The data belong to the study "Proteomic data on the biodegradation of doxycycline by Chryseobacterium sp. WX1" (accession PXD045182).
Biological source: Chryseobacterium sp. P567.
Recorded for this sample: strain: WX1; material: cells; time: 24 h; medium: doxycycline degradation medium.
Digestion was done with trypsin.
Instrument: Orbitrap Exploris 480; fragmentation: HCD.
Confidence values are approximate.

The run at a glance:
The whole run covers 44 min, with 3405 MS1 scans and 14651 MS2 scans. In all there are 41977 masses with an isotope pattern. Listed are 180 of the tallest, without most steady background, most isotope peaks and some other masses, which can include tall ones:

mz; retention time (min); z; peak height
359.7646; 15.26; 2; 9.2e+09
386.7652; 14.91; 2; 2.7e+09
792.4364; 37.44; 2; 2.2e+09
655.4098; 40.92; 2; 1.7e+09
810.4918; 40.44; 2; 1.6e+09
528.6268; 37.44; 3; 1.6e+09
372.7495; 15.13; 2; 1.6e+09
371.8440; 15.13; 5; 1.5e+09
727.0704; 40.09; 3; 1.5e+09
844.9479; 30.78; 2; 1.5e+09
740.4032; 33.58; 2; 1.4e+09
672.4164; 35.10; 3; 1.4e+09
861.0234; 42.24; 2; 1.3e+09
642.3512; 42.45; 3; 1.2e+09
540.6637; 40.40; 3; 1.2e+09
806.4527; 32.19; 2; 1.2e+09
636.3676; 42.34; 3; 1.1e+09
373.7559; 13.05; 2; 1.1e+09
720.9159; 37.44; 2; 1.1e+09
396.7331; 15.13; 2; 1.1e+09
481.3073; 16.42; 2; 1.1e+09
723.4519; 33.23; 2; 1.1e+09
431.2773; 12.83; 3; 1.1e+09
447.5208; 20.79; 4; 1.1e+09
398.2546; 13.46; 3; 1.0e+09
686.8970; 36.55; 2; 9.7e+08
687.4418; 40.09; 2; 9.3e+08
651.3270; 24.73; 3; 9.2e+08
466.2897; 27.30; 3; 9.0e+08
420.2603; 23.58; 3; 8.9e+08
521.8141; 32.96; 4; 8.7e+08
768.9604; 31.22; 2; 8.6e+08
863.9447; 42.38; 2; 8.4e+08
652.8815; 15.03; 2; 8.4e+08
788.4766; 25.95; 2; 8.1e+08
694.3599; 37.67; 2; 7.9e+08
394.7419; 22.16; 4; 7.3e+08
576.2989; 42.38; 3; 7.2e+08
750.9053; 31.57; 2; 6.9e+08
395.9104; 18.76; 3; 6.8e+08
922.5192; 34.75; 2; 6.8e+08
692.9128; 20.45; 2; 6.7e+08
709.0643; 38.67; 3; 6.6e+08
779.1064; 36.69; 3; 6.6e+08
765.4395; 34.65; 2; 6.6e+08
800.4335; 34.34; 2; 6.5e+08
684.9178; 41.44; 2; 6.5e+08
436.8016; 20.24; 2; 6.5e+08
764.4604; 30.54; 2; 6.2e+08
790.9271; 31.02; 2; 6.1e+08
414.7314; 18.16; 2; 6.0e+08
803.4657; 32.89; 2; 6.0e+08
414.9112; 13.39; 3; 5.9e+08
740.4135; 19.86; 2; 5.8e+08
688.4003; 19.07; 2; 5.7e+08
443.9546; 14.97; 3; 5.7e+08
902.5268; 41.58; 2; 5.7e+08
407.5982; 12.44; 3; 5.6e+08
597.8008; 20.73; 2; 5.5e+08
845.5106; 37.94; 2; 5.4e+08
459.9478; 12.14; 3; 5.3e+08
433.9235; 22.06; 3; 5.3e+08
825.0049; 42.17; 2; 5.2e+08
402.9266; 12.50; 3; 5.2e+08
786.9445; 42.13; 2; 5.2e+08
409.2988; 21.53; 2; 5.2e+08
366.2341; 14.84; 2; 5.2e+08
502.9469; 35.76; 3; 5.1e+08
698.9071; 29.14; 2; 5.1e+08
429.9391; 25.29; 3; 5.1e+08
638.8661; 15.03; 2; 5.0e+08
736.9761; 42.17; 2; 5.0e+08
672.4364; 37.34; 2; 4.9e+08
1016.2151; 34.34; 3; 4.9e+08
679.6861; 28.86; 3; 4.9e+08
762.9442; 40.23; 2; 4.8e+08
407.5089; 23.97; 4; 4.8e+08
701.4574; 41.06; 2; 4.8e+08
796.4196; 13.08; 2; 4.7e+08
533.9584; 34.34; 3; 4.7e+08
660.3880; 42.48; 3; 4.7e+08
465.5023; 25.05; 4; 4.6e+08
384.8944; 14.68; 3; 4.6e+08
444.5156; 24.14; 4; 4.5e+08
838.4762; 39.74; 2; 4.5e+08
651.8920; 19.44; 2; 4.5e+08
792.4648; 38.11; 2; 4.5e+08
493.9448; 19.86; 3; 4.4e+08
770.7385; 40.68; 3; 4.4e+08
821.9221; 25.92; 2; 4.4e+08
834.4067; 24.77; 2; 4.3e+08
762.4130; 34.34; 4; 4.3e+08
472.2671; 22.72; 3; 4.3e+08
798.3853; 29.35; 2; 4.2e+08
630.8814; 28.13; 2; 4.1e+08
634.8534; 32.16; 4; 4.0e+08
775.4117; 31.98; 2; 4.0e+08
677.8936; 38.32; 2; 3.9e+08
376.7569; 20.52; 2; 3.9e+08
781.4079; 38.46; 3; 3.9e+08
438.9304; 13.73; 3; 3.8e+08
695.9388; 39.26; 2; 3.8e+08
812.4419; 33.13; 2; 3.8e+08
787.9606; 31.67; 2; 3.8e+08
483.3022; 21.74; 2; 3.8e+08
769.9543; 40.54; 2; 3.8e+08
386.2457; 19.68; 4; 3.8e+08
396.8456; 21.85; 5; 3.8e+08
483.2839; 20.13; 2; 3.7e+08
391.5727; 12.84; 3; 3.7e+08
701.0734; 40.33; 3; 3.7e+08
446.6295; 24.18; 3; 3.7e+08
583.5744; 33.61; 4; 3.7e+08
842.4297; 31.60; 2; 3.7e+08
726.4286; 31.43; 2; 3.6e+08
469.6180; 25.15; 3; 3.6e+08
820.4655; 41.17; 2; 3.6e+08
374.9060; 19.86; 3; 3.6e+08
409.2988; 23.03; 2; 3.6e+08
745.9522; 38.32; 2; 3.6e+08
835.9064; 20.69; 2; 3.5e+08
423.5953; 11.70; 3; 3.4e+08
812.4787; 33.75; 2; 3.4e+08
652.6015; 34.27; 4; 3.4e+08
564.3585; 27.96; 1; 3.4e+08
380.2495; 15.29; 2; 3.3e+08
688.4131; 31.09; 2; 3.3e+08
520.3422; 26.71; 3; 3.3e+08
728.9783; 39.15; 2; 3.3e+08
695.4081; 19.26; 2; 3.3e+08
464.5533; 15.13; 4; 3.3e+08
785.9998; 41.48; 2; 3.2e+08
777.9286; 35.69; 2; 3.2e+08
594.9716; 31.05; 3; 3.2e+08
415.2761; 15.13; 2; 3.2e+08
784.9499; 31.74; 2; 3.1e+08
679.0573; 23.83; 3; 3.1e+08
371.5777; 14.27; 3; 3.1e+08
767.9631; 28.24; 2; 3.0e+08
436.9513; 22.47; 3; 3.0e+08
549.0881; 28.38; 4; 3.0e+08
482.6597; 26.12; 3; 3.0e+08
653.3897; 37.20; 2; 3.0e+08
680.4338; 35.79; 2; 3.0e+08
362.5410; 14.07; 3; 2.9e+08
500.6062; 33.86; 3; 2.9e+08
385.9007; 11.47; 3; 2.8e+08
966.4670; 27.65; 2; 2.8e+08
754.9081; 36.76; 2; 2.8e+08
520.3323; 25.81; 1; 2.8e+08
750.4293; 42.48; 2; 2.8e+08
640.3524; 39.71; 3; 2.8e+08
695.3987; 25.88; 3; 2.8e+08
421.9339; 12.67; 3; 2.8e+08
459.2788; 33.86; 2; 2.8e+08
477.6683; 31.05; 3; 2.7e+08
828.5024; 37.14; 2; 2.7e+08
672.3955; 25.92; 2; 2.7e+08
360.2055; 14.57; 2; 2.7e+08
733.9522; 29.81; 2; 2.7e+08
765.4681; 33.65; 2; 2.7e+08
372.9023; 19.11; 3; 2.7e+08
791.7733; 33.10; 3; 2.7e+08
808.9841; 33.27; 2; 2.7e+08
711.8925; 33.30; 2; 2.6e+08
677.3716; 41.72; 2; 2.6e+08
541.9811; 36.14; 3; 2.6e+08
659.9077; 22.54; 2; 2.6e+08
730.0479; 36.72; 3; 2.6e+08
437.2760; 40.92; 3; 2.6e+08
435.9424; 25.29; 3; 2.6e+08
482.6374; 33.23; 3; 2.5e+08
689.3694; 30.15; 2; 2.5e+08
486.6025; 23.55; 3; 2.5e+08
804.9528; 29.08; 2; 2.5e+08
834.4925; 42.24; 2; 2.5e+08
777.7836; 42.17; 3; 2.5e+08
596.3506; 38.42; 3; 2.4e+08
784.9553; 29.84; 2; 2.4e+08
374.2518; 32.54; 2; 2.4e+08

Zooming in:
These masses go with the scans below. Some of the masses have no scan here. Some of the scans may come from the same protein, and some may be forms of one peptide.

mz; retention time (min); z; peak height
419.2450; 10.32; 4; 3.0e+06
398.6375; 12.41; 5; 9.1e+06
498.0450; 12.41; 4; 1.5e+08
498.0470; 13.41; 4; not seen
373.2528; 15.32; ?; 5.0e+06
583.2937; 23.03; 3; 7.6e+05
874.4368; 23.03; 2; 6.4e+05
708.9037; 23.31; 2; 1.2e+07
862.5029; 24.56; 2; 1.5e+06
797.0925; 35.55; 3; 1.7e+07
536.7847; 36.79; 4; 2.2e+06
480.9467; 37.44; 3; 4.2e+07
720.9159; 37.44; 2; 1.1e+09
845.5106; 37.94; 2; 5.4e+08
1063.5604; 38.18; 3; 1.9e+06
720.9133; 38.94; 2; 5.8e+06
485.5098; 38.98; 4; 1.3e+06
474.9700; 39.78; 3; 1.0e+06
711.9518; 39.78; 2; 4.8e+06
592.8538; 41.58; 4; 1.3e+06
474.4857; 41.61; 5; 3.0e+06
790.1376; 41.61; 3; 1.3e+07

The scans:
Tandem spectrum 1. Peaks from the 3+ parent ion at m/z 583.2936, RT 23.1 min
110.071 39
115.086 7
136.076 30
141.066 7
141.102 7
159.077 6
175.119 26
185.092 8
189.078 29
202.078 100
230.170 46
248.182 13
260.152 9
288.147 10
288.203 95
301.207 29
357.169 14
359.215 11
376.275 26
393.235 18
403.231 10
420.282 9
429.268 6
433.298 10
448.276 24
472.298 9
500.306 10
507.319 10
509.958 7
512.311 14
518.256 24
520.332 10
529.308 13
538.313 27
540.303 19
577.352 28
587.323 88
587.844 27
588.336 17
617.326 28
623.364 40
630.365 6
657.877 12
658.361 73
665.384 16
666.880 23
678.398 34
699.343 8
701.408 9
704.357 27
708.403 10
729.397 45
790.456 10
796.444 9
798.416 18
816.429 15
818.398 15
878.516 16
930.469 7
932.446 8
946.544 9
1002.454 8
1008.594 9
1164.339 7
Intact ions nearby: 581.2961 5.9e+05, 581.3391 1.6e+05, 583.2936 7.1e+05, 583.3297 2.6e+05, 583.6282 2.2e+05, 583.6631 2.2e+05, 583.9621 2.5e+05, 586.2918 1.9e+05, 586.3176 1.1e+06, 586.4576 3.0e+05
Ranking:
#1 [TMT6plex]-ELDAASNNSVDDIR (almost certain, 99%)
Source protein: DNA polymerase III subunit gamma/tau (dnaX, A0A411DT99, Chryseobacterium indologenes)
Peak identities:
m/z 175.119: y1+
m/z 288.203: y2+
m/z 403.231: y3+
m/z 518.256: y4+
m/z 617.326: y5+
m/z 704.357: y6+
m/z 818.398: y7+
m/z 932.446: y8+
m/z 359.215: b1+
m/z 472.298: b2+
m/z 587.323: b3+
m/z 658.361: b4+
m/z 729.397: b5+
m/z 816.429: b6+
m/z 930.469: b7+
m/z 1002.454: y9-NH3+
m/z 798.416: b6-H2O+
m/z 630.365: a4+
m/z 230.170: intact tag

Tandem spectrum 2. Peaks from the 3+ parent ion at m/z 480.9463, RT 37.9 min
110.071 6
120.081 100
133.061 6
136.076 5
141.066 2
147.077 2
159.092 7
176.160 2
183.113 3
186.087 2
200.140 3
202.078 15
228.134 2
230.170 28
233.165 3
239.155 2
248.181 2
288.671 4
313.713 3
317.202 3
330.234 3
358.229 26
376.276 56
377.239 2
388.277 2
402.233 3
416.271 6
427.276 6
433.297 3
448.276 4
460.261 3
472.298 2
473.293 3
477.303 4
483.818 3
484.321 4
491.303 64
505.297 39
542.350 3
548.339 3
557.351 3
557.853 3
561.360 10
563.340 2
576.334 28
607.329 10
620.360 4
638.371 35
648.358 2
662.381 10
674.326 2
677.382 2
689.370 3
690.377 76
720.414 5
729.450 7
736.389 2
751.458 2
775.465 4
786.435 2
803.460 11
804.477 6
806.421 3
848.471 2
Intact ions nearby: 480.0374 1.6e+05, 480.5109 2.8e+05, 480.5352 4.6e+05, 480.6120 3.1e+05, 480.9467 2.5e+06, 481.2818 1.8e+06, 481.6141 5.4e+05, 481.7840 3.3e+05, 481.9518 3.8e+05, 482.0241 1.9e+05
Ranking:
#1 [TMT6plex]-QFANLFDK[TMT6plex] (almost certain, 99%)
Source protein: Small ribosomal subunit protein uS4 (rpsD, A0A411DNE1, Chryseobacterium indologenes)
Peak identities:
m/z 376.276: y1+
m/z 491.303: y2+
m/z 638.371: y3+
m/z 751.458: y4+
m/z 358.229: b1+
m/z 505.297: b2+
m/z 576.334: b3+
m/z 690.377: b4+
m/z 803.460: b5+
m/z 473.293: y2-H2O+
m/z 620.360: y3-H2O+
m/z 848.471: y5-NH3+
m/z 460.261: y6-NH3++
m/z 786.435: b5-NH3+
m/z 330.234: a1+
m/z 477.303: a2+
m/z 548.339: a3+
m/z 662.381: a4+
m/z 775.465: a5+
m/z 186.087: int. AN
m/z 200.140: int. NL-CO
m/z 228.134: int. NL
m/z 120.081: immonium F
m/z 230.170: intact tag

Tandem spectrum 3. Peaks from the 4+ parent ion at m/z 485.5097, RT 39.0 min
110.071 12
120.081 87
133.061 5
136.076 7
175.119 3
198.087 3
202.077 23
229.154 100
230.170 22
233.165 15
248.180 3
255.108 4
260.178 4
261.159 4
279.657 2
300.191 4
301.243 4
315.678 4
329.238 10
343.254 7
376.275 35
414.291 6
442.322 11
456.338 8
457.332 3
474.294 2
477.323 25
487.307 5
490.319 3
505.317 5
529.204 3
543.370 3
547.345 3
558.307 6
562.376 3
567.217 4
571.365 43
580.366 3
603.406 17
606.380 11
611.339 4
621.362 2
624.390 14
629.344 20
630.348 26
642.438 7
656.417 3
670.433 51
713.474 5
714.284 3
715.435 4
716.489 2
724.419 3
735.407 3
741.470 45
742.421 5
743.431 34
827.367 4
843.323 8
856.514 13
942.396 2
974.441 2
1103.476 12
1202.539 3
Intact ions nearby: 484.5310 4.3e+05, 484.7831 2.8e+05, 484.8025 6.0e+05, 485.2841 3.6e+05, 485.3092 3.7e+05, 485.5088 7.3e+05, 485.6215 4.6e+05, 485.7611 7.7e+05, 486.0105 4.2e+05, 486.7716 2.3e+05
Ranking:
#1 FINAEHDFEVIFTK[TMT6plex] (almost certain, 99%)
Source protein: Cysteine desulfurase (AOB46_08555, A0A0N0IWV9, Chryseobacterium indologenes)
Peak identities:
m/z 376.275: y1+
m/z 477.323: y2+
m/z 624.390: y3+
m/z 261.159: b2+
m/z 827.367: b7+
m/z 974.441: b8+
m/z 1103.476: b9+
m/z 1202.539: b10+
m/z 606.380: y3-H2O+
m/z 474.294: y6-H2O++
m/z 233.165: a2+
m/z 529.204: int. EHDF
m/z 110.071: immonium H
m/z 120.081: immonium F
m/z 230.170: intact tag

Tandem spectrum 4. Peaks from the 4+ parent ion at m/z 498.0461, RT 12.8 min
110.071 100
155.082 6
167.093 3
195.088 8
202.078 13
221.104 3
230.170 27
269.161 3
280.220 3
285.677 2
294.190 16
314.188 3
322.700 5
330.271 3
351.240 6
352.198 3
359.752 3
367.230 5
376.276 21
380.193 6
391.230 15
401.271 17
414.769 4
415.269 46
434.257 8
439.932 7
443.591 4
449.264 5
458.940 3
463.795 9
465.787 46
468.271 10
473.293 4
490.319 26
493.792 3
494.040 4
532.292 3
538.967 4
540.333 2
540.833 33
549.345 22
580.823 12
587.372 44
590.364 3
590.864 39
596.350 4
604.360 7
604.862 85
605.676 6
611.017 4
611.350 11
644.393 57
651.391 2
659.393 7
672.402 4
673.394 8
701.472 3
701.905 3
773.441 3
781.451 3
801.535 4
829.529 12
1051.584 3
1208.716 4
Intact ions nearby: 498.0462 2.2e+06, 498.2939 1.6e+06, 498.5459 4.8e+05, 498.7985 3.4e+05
Ranking:
#1 [TMT6plex]-K[TMT6plex]NQPPGQHGPNK[TMT6plex] (almost certain, 99%)
Source protein: Small ribosomal subunit protein uS4 (rpsD, A0A411DNE1, Chryseobacterium indologenes)
Peak identities:
m/z 376.276: y1+
m/z 490.319: y2+
m/z 587.372: y3+
m/z 294.190: y3++
m/z 644.393: y4+
m/z 322.700: y4++
m/z 781.451: y5+
m/z 391.230: y5++
m/z 532.292: y8++
m/z 580.823: y9++
m/z 701.472: b2+
m/z 351.240: b2++
m/z 829.529: b3+
m/z 415.269: b3++
m/z 463.795: b4++
m/z 540.833: b6++
m/z 1208.716: b7+
m/z 604.862: b7++
m/z 673.394: b8++
m/z 449.264: b8+++
m/z 701.905: b9++
m/z 468.271: b9+++
m/z 473.293: y2-NH3+
m/z 285.677: y3-NH3++
m/z 314.188: y4-NH3++
m/z 596.350: b7-NH3++
m/z 801.535: a3+
m/z 493.792: prec-NH3++++
m/z 155.082: int. PG
m/z 167.093: int. HG-CO
m/z 195.088: int. HG
m/z 380.193: int. QPPG
m/z 110.071: immonium H
m/z 230.170: intact tag
m/z 494.040: prec-NH3++++ M+1

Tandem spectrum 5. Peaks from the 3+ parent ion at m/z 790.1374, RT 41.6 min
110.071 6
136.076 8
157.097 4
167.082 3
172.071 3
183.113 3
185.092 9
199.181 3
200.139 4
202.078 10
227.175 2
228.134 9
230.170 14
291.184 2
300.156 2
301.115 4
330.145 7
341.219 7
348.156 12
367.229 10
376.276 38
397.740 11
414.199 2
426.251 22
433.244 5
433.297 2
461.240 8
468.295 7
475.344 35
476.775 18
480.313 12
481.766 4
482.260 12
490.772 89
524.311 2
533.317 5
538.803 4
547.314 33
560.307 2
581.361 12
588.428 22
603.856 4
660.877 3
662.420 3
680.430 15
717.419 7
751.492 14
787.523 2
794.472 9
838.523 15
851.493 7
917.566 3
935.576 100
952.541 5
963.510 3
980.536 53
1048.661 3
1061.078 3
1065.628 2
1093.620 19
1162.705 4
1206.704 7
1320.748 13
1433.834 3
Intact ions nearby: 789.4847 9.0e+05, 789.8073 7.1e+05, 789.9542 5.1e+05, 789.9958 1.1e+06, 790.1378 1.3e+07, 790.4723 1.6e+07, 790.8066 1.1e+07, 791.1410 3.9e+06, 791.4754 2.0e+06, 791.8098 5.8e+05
Ranking:
#1 [TMT6plex]-HITVNGEILNIPSYLVK[TMT6plex] (almost certain, 99%)
Source protein: Small ribosomal subunit protein uS4 (rpsD, A0A411DNE1, Chryseobacterium indologenes)
Peak identities:
m/z 376.276: y1+
m/z 475.344: y2+
m/z 588.428: y3+
m/z 751.492: y4+
m/z 838.523: y5+
m/z 935.576: y6+
m/z 468.295: y6++
m/z 1048.661: y7+
m/z 1162.705: y8+
m/z 367.229: b1+
m/z 480.313: b2+
m/z 581.361: b3+
m/z 291.184: b3++
m/z 680.430: b4+
m/z 794.472: b5+
m/z 397.740: b5++
m/z 851.493: b6+
m/z 426.251: b6++
m/z 980.536: b7+
m/z 490.772: b7++
m/z 1093.620: b8+
m/z 547.314: b8++
m/z 1206.704: b9+
m/z 603.856: b9++
m/z 1320.748: b10+
m/z 660.877: b10++
m/z 1433.834: b11+
m/z 717.419: b11++
m/z 917.566: y6-H2O+
m/z 662.420: b4-H2O+
m/z 963.510: b7-NH3+
m/z 481.766: b7-H2O++
m/z 482.260: b7-NH3++
m/z 538.803: b8-NH3++
m/z 952.541: a7+
m/z 1065.628: a8+
m/z 157.097: int. PS-CO
m/z 167.082: int. PS-H2O
m/z 172.071: int. NG
m/z 185.092: int. PS
m/z 199.181: int. IL-CO
m/z 200.139: int. LN-CO
m/z 227.175: int. IL
m/z 228.134: int. LN
m/z 300.156: int. GEI
m/z 301.115: int. NGE
m/z 330.145: int. PSY-H2O
m/z 341.219: int. ILN
m/z 348.156: int. PSY
m/z 414.199: int. NGEI
m/z 461.240: int. IPSY
m/z 560.307: int. PSYLV
m/z 110.071: immonium H
m/z 136.076: immonium Y
m/z 230.170: intact tag

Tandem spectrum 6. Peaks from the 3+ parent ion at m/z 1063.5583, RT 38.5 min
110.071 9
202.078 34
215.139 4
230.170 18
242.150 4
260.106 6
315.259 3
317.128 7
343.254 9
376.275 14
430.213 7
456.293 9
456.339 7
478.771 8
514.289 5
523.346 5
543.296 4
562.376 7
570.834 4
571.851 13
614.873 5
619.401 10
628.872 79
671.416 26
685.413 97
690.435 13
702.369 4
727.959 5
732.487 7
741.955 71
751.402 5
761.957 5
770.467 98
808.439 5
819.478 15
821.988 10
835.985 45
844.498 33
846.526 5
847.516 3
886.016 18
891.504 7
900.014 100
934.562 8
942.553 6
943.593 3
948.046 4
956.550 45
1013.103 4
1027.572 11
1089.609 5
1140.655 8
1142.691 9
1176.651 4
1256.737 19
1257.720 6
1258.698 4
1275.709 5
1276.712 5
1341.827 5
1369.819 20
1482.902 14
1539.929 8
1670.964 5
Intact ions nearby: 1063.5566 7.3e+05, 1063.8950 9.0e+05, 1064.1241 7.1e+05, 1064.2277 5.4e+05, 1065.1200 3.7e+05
Ranking:
#1 [TMT6plex]-ILYLNNESVC[Carbamidomethyl]VN[Deamidated]GNDILAHEQSVK[TMT6plex] (more likely than not, 75%)
#2 [TMT6plex]-ILYLNNESVC[Carbamidomethyl]VNGN[Deamidated]DILAHEQSVK[TMT6plex] (less likely, 15%)
Source protein: AIM24 family protein (EU348_10145, A0A411DMK6, Chryseobacterium indologenes)
Peak identities for the first candidate:
m/z 376.275: y1+
m/z 562.376: y3+
m/z 690.435: y4+
m/z 819.478: y5+
m/z 478.771: y6++
m/z 1027.572: y7+
m/z 514.289: y7++
m/z 1140.655: y8+
m/z 570.834: y8++
m/z 343.254: b1+
m/z 456.339: b2+
m/z 619.401: b3+
m/z 732.487: b4+
m/z 846.526: b5+
m/z 1089.609: b7+
m/z 1176.651: b8+
m/z 1275.709: b9+
m/z 942.553: b6-H2O+
m/z 1258.698: b9-NH3+
m/z 315.259: a1+
m/z 110.071: immonium H
m/z 230.170: intact tag
m/z 1276.712: b9+ M+1

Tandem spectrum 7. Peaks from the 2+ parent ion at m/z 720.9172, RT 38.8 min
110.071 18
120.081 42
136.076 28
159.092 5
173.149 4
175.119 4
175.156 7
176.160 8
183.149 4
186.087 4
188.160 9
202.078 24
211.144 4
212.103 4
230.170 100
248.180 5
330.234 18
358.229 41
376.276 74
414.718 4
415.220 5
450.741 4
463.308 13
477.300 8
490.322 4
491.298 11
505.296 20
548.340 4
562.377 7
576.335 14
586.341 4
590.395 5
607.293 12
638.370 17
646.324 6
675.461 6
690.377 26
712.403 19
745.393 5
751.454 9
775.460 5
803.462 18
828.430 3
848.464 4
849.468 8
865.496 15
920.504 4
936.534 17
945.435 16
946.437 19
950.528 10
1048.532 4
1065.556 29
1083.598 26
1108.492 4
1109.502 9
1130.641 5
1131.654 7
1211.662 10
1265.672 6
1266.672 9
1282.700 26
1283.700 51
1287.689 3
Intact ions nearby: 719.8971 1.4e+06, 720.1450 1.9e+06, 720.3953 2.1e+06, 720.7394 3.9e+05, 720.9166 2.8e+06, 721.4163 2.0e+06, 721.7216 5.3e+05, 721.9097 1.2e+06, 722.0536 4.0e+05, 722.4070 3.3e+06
The same neutral mass as scan 2, in a different charge state. The peaks in common include that scan's b2+, b3+, b4+, b5+, y1+, y2+, y3+ and y4+.
Ranking:
#1 [TMT6plex]-QFANLFDK[TMT6plex] (almost certain, 99%)
Source protein: Small ribosomal subunit protein uS4 (rpsD, A0A411DNE1, Chryseobacterium indologenes)
Peak identities:
m/z 376.276: y1+
m/z 491.298: y2+
m/z 638.370: y3+
m/z 751.454: y4+
m/z 865.496: y5+
m/z 936.534: y6+
m/z 1083.598: y7+
m/z 358.229: b1+
m/z 505.296: b2+
m/z 576.335: b3+
m/z 690.377: b4+
m/z 803.462: b5+
m/z 950.528: b6+
m/z 1065.556: b7+
m/z 848.464: y5-NH3+
m/z 1048.532: b7-NH3+
m/z 330.234: a1+
m/z 477.300: a2+
m/z 548.340: a3+
m/z 775.460: a5+
m/z 712.403: prec-NH3++
m/z 186.087: int. AN
m/z 120.081: immonium F
m/z 230.170: intact tag

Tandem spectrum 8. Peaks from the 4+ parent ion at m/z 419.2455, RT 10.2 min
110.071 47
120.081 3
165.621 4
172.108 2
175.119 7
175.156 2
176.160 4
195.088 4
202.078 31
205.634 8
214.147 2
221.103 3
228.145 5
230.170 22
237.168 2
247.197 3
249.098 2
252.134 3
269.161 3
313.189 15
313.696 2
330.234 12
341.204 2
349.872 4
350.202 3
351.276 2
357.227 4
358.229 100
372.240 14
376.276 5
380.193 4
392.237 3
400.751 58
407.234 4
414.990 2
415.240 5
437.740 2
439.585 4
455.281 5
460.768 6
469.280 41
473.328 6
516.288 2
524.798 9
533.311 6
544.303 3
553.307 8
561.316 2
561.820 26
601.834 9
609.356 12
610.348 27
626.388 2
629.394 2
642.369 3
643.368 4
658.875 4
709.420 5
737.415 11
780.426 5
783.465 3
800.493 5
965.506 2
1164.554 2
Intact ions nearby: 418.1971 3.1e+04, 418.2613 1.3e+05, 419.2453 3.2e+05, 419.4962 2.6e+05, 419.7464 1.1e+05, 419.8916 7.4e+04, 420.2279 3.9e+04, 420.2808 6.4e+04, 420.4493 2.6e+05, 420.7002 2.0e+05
Ranking:
#1 [TMT6plex]-QPPGQHGPNK[TMT6plex]R (almost certain, 99%)
Source protein: Small ribosomal subunit protein uS4 (rpsD, A0A411DNE1, Chryseobacterium indologenes)
Peak identities:
m/z 175.119: y1+
m/z 372.240: y4++
m/z 800.493: y5+
m/z 400.751: y5++
m/z 469.280: y6++
m/z 313.189: y6+++
m/z 533.311: y7++
m/z 561.820: y8++
m/z 610.348: y9++
m/z 407.234: y9+++
m/z 658.875: y10++
m/z 439.585: y10+++
m/z 358.229: b1+
m/z 455.281: b2+
m/z 609.356: b4+
m/z 737.415: b5+
m/z 437.740: b6++
m/z 629.394: y3-NH3+
m/z 783.465: y5-NH3+
m/z 392.237: y5-NH3++
m/z 460.768: y6-NH3++
m/z 524.798: y7-NH3++
m/z 553.307: y8-NH3++
m/z 601.834: y9-NH3++
m/z 330.234: a1+
m/z 709.420: a5+
m/z 414.990: prec-NH3++++
m/z 195.088: int. HG
m/z 252.134: int. PPG
m/z 380.193: int. PPGQ
m/z 110.071: immonium H
m/z 230.170: intact tag

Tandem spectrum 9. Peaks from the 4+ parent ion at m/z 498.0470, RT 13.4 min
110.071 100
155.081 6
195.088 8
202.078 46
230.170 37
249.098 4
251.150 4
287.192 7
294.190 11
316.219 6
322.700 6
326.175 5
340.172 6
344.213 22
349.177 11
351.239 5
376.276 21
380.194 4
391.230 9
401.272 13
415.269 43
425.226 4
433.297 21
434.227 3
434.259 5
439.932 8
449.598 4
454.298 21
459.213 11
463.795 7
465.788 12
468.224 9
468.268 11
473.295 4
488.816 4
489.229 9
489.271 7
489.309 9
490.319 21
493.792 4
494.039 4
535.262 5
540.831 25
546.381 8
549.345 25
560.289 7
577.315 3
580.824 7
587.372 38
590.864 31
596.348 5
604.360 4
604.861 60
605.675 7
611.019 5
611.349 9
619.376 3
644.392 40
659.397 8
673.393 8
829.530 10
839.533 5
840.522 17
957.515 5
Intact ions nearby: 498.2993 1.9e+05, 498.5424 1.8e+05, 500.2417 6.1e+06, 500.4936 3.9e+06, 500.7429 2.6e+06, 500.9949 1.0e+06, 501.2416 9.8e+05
Same precursor as scan 4. Recurring here: scan 4's y1+, y2+, y3+, y3++, y4+, y4++, y5++ and y9++.
Ranking:
#1 [TMT6plex]-K[TMT6plex]NQPPGQHGPNK[TMT6plex] (almost certain, 99%)
Source protein: Small ribosomal subunit protein uS4 (rpsD, A0A411DNE1, Chryseobacterium indologenes)
Peak identities:
m/z 376.276: y1+
m/z 490.319: y2+
m/z 587.372: y3+
m/z 294.190: y3++
m/z 644.392: y4+
m/z 322.700: y4++
m/z 391.230: y5++
m/z 580.824: y9++
m/z 351.239: b2++
m/z 829.530: b3+
m/z 415.269: b3++
m/z 463.795: b4++
m/z 540.831: b6++
m/z 604.861: b7++
m/z 673.393: b8++
m/z 468.268: b9+++
m/z 473.295: y2-NH3+
m/z 596.348: b7-NH3++
m/z 493.792: prec-NH3++++
m/z 155.081: int. PG
m/z 195.088: int. HG
m/z 380.194: int. QPPG
m/z 110.071: immonium H
m/z 230.170: intact tag
m/z 494.039: prec-NH3++++ M+1

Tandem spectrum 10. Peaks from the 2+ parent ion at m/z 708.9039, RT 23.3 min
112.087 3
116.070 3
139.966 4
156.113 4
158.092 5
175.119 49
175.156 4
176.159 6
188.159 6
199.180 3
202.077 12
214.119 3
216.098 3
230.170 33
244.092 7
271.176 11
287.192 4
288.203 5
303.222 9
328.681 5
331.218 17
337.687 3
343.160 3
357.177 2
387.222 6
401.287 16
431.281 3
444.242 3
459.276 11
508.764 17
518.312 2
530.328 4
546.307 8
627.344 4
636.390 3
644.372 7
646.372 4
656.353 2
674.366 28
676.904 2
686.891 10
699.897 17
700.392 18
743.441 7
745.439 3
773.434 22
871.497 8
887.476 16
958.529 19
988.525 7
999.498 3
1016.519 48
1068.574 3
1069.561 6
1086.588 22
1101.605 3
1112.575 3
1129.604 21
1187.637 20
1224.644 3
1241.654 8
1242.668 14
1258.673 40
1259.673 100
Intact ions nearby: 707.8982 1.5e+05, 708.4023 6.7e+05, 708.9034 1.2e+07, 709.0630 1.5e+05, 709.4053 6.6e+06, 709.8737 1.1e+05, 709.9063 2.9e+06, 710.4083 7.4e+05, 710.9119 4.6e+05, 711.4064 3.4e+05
Ranking:
#1 [TMT6plex]-TQSQVNEIIR (almost certain, 99%)
Source protein: DUF4349 domain-containing protein (EU348_09305, A0A411DM02, Chryseobacterium indologenes)
Peak identities:
m/z 175.119: y1+
m/z 288.203: y2+
m/z 401.287: y3+
m/z 530.328: y4+
m/z 644.372: y5+
m/z 743.441: y6+
m/z 871.497: y7+
m/z 958.529: y8+
m/z 1086.588: y9+
m/z 331.218: b1+
m/z 459.276: b2+
m/z 546.307: b3+
m/z 674.366: b4+
m/z 773.434: b5+
m/z 887.476: b6+
m/z 1016.519: b7+
m/z 1129.604: b8+
m/z 158.092: y1-NH3+
m/z 271.176: y2-NH3+
m/z 627.344: y5-NH3+
m/z 1068.574: y9-H2O+
m/z 1069.561: y9-NH3+
m/z 656.353: b4-H2O+
m/z 999.498: b7-NH3+
m/z 1112.575: b8-NH3+
m/z 303.222: a1+
m/z 431.281: a2+
m/z 518.312: a3+
m/z 646.372: a4+
m/z 745.439: a5+
m/z 988.525: a7+
m/z 1101.605: a8+
m/z 699.897: prec-H2O++
m/z 700.392: prec-NH3++
m/z 214.119: int. VN
m/z 216.098: int. QS
m/z 244.092: int. NE
m/z 343.160: int. VNE
m/z 357.177: int. NEI
m/z 112.087: immonium R-NH3
m/z 230.170: intact tag

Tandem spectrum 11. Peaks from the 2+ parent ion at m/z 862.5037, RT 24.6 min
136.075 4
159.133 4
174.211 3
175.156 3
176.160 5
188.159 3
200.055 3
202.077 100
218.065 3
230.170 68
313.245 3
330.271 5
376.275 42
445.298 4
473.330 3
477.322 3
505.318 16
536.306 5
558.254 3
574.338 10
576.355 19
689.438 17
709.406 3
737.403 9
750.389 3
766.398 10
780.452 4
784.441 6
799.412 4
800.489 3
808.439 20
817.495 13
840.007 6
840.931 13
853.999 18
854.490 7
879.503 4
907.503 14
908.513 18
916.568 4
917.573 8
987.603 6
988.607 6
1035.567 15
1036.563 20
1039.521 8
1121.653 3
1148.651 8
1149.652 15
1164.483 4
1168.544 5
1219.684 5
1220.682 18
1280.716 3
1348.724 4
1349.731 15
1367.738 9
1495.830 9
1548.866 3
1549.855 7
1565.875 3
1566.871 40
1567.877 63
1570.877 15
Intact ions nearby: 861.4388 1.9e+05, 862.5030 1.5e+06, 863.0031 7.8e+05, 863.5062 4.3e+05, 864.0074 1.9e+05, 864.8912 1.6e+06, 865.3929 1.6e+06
Ranking:
#1 K[TMT6plex]SEYAVQLAEK[TMT6plex] (more likely than not, 75%)
#2 [TMT6plex]-KSEYAVQLAEK[TMT6plex] (less likely, 25%)
Source protein: a variant or close relative of Small ribosomal subunit protein uS4 (rpsD, A0A411DNE1, Chryseobacterium indologenes)
Peak identities for the first candidate:
m/z 376.275: y1+
m/z 505.318: y2+
m/z 576.355: y3+
m/z 689.438: y4+
m/z 817.495: y5+
m/z 916.568: y6+
m/z 987.603: y7+
m/z 445.298: b2+
m/z 574.338: b3+
m/z 737.403: b4+
m/z 808.439: b5+
m/z 907.503: b6+
m/z 1035.567: b7+
m/z 1148.651: b8+
m/z 1219.684: b9+
m/z 1348.724: b10+
m/z 330.271: a1+
m/z 709.406: a4+
m/z 136.075: immonium Y
m/z 230.170: intact tag
m/z 988.607: y7+ M+1

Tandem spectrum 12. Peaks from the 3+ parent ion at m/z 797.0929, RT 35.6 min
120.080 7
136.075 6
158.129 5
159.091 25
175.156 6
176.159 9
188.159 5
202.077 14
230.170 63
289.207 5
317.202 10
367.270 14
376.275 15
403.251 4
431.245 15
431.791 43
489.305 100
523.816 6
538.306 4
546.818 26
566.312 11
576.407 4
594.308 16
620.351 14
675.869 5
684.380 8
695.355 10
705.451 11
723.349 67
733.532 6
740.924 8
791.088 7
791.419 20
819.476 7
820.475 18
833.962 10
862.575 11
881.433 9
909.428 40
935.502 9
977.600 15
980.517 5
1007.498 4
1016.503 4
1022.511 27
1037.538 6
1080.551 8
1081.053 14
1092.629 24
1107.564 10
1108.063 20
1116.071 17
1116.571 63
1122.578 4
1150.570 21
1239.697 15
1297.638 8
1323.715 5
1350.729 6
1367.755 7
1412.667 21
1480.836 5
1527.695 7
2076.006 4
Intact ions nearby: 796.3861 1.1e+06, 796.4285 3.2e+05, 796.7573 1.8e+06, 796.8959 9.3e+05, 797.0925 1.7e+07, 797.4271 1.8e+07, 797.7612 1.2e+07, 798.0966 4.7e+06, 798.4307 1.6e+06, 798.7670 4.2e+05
Ranking:
#1 [TMT6plex]-SNYEWLQFN[Deamidated]DEK[TMT6plex]K[TMT6plex] (almost certain, 99%)
Source protein: Small ribosomal subunit protein uS4 (rpsD, A0A411DNE1, Chryseobacterium indologenes)
Peak identities:
m/z 376.275: y1+
m/z 733.532: y2+
m/z 367.270: y2++
m/z 862.575: y3+
m/z 431.791: y3++
m/z 977.600: y4+
m/z 489.305: y4++
m/z 1092.629: y5+
m/z 546.818: y5++
m/z 1239.697: y6+
m/z 620.351: y6++
m/z 1367.755: y7+
m/z 684.380: y7++
m/z 1480.836: y8+
m/z 740.924: y8++
m/z 833.962: y9++
m/z 317.202: b1+
m/z 431.245: b2+
m/z 594.308: b3+
m/z 723.349: b4+
m/z 909.428: b5+
m/z 1022.511: b6+
m/z 1150.570: b7+
m/z 1297.638: b8+
m/z 1412.667: b9+
m/z 1527.695: b10+
m/z 1007.498: b12++
m/z 538.306: y5-NH3++
m/z 1350.729: y7-NH3+
m/z 675.869: y7-NH3++
m/z 289.207: a1+
m/z 403.251: a2+
m/z 566.312: a3+
m/z 695.355: a4+
m/z 881.433: a5+
m/z 1122.578: a7+
m/z 791.088: prec-H2O+++
m/z 791.419: prec-NH3+++
m/z 120.080: immonium F
m/z 136.075: immonium Y
m/z 159.091: immonium W
m/z 230.170: intact tag

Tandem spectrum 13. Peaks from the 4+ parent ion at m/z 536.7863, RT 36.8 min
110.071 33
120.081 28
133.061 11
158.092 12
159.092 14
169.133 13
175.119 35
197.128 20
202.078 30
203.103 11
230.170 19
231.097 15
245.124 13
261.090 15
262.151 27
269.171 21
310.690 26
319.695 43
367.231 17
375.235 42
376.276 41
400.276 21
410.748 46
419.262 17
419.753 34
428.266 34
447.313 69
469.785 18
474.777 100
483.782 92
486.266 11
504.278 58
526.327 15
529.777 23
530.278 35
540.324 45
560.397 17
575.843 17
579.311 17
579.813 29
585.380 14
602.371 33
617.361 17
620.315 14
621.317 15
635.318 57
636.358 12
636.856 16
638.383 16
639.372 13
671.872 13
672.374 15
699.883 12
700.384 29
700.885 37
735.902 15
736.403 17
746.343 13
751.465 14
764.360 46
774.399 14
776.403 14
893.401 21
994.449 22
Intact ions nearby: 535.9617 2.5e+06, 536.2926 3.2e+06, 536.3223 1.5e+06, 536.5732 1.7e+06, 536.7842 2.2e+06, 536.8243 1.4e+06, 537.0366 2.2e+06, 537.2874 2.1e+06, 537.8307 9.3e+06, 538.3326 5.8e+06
Ranking:
#1 [TMT6plex]-GIHTLSQLATEEMELSR (almost certain, 99%)
Source protein: Cysteine desulfurase (AOB46_08555, A0A0N0IWV9, Chryseobacterium indologenes)
Peak identities:
m/z 175.119: y1+
m/z 262.151: y2+
m/z 375.235: y3+
m/z 504.278: y4+
m/z 635.318: y5+
m/z 764.360: y6+
m/z 893.401: y7+
m/z 994.449: y8+
m/z 400.276: b2+
m/z 269.171: b3++
m/z 638.383: b4+
m/z 319.695: b4++
m/z 751.465: b5+
m/z 419.753: b6++
m/z 483.782: b7++
m/z 540.324: b8++
m/z 575.843: b9++
m/z 158.092: y1-NH3+
m/z 245.124: y2-NH3+
m/z 486.266: y4-H2O+
m/z 746.343: y6-H2O+
m/z 310.690: b4-H2O++
m/z 367.231: b5-H2O++
m/z 410.748: b6-H2O++
m/z 474.777: b7-H2O++
m/z 617.361: b10-H2O++
m/z 203.103: int. TE-CO
m/z 231.097: int. TE
m/z 261.090: int. EM
m/z 110.071: immonium H
m/z 230.170: intact tag

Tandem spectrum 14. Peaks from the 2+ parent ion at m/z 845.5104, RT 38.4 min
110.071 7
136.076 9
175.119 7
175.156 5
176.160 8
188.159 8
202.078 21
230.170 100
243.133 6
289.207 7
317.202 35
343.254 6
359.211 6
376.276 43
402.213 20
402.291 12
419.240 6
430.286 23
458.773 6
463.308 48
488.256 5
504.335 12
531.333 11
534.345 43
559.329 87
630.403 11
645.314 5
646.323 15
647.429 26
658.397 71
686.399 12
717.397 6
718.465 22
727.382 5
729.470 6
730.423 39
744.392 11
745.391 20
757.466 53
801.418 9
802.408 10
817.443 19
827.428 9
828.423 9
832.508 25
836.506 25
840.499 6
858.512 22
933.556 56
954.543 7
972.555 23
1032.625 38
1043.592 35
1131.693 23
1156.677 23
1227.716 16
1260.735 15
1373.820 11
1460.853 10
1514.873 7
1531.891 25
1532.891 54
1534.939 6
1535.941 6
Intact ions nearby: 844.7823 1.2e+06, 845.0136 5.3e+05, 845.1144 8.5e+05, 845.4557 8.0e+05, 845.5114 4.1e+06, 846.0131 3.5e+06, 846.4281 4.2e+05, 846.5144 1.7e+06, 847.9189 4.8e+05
Ranking:
#1 [TMT6plex]-SLEVVTNALASK[TMT6plex] (almost certain, 99%)
Source protein: Small ribosomal subunit protein uS4 (rpsD, A0A411DNE1, Chryseobacterium indologenes)
Peak identities:
m/z 376.276: y1+
m/z 463.308: y2+
m/z 534.345: y3+
m/z 647.429: y4+
m/z 718.465: y5+
m/z 832.508: y6+
m/z 933.556: y7+
m/z 1032.625: y8+
m/z 1131.693: y9+
m/z 1260.735: y10+
m/z 1373.820: y11+
m/z 317.202: b1+
m/z 430.286: b2+
m/z 559.329: b3+
m/z 658.397: b4+
m/z 757.466: b5+
m/z 858.512: b6+
m/z 972.555: b7+
m/z 1043.592: b8+
m/z 1156.677: b9+
m/z 1227.716: b10+
m/z 630.403: y4-NH3+
m/z 458.773: y7-NH3++
m/z 840.499: b6-H2O+
m/z 954.543: b7-H2O+
m/z 289.207: a1+
m/z 402.291: a2+
m/z 531.333: a3+
m/z 729.470: a5+
m/z 836.506: prec-H2O++
m/z 243.133: int. LE
m/z 230.170: intact tag

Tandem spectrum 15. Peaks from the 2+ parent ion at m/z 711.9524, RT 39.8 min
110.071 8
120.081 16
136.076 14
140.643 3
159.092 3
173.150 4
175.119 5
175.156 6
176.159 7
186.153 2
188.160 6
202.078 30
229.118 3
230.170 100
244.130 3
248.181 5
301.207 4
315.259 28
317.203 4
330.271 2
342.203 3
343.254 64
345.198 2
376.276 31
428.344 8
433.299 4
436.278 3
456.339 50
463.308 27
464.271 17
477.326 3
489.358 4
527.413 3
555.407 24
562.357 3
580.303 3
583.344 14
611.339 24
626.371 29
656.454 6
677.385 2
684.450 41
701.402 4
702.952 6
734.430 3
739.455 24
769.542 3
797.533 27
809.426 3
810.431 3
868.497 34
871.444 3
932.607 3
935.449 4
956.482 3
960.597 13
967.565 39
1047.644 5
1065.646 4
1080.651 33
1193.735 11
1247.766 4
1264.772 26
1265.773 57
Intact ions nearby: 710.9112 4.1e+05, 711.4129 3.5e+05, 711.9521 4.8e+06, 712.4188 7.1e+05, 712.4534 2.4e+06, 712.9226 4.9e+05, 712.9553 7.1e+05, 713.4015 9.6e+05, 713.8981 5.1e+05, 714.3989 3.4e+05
Ranking:
#1 [TMT6plex]-LIVELYSK[TMT6plex] (almost certain, 99%)
Source protein: Small ribosomal subunit protein uS4 (rpsD, A0A411DNE1, Chryseobacterium indologenes)
Peak identities:
m/z 376.276: y1+
m/z 463.308: y2+
m/z 626.371: y3+
m/z 739.455: y4+
m/z 868.497: y5+
m/z 967.565: y6+
m/z 1080.651: y7+
m/z 343.254: b1+
m/z 456.339: b2+
m/z 555.407: b3+
m/z 684.450: b4+
m/z 797.533: b5+
m/z 960.597: b6+
m/z 315.259: a1+
m/z 428.344: a2+
m/z 527.413: a3+
m/z 656.454: a4+
m/z 769.542: a5+
m/z 932.607: a6+
m/z 702.952: prec-H2O++
m/z 229.118: int. VE
m/z 342.203: int. IVE
m/z 136.076: immonium Y
m/z 230.170: intact tag

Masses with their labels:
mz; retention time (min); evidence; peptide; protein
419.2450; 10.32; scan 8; [TMT6plex]-QPPGQHGPNK[TMT6plex]R; rpsD
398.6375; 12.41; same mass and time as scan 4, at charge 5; [TMT6plex]-K[TMT6plex]NQPPGQHGPNK[TMT6plex]; rpsD
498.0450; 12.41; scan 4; [TMT6plex]-K[TMT6plex]NQPPGQHGPNK[TMT6plex]; rpsD
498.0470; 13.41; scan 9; [TMT6plex]-K[TMT6plex]NQPPGQHGPNK[TMT6plex]; rpsD
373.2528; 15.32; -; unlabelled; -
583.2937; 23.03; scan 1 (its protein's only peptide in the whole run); [TMT6plex]-ELDAASNNSVDDIR; dnaX (rests on one peptide)
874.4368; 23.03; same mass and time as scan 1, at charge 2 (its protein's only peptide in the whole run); [TMT6plex]-ELDAASNNSVDDIR; dnaX (rests on one peptide)
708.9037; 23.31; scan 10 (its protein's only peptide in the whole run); [TMT6plex]-TQSQVNEIIR; DUF4349 domain-containing protein (A0A411DM02) (rests on one peptide)
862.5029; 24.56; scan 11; K[TMT6plex]SEYAVQLAEK[TMT6plex] (site uncertain); a variant or close relative of rpsD
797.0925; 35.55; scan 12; [TMT6plex]-SNYEWLQFN[Deamidated]DEK[TMT6plex]K[TMT6plex]; rpsD
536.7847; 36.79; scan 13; [TMT6plex]-GIHTLSQLATEEMELSR; Cysteine desulfurase (A0A0N0IWV9)
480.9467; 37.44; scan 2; [TMT6plex]-QFANLFDK[TMT6plex]; rpsD
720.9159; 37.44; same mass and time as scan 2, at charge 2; [TMT6plex]-QFANLFDK[TMT6plex]; rpsD
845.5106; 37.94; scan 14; [TMT6plex]-SLEVVTNALASK[TMT6plex]; rpsD
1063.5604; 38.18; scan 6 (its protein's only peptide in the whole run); [TMT6plex]-ILYLNNESVC[Carbamidomethyl]VN[Deamidated]GNDILAHEQSVK[TMT6plex] (uncertain); AIM24 family protein (A0A411DMK6) (rests on one peptide)
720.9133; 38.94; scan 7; [TMT6plex]-QFANLFDK[TMT6plex]; rpsD
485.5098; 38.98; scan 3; FINAEHDFEVIFTK[TMT6plex]; Cysteine desulfurase (A0A0N0IWV9)
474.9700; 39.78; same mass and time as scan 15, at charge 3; [TMT6plex]-LIVELYSK[TMT6plex]; rpsD
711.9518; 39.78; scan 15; [TMT6plex]-LIVELYSK[TMT6plex]; rpsD
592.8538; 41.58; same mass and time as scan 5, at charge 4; [TMT6plex]-HITVNGEILNIPSYLVK[TMT6plex]; rpsD
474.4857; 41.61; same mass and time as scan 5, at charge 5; [TMT6plex]-HITVNGEILNIPSYLVK[TMT6plex]; rpsD
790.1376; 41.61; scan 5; [TMT6plex]-HITVNGEILNIPSYLVK[TMT6plex]; rpsD

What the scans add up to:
- Scans 2, 4, 5, 7, 8, 9, 11, 12, 14 and 15: 8 peptides of Small ribosomal subunit protein uS4 (rpsD, A0A411DNE1, Chryseobacterium indologenes) or of its close relatives.
- Scans 3 and 13: 2 peptides of Cysteine desulfurase (AOB46_08555, A0A0N0IWV9, Chryseobacterium indologenes). These scans cover residues 56-72 and 78-91 of its 406 residues.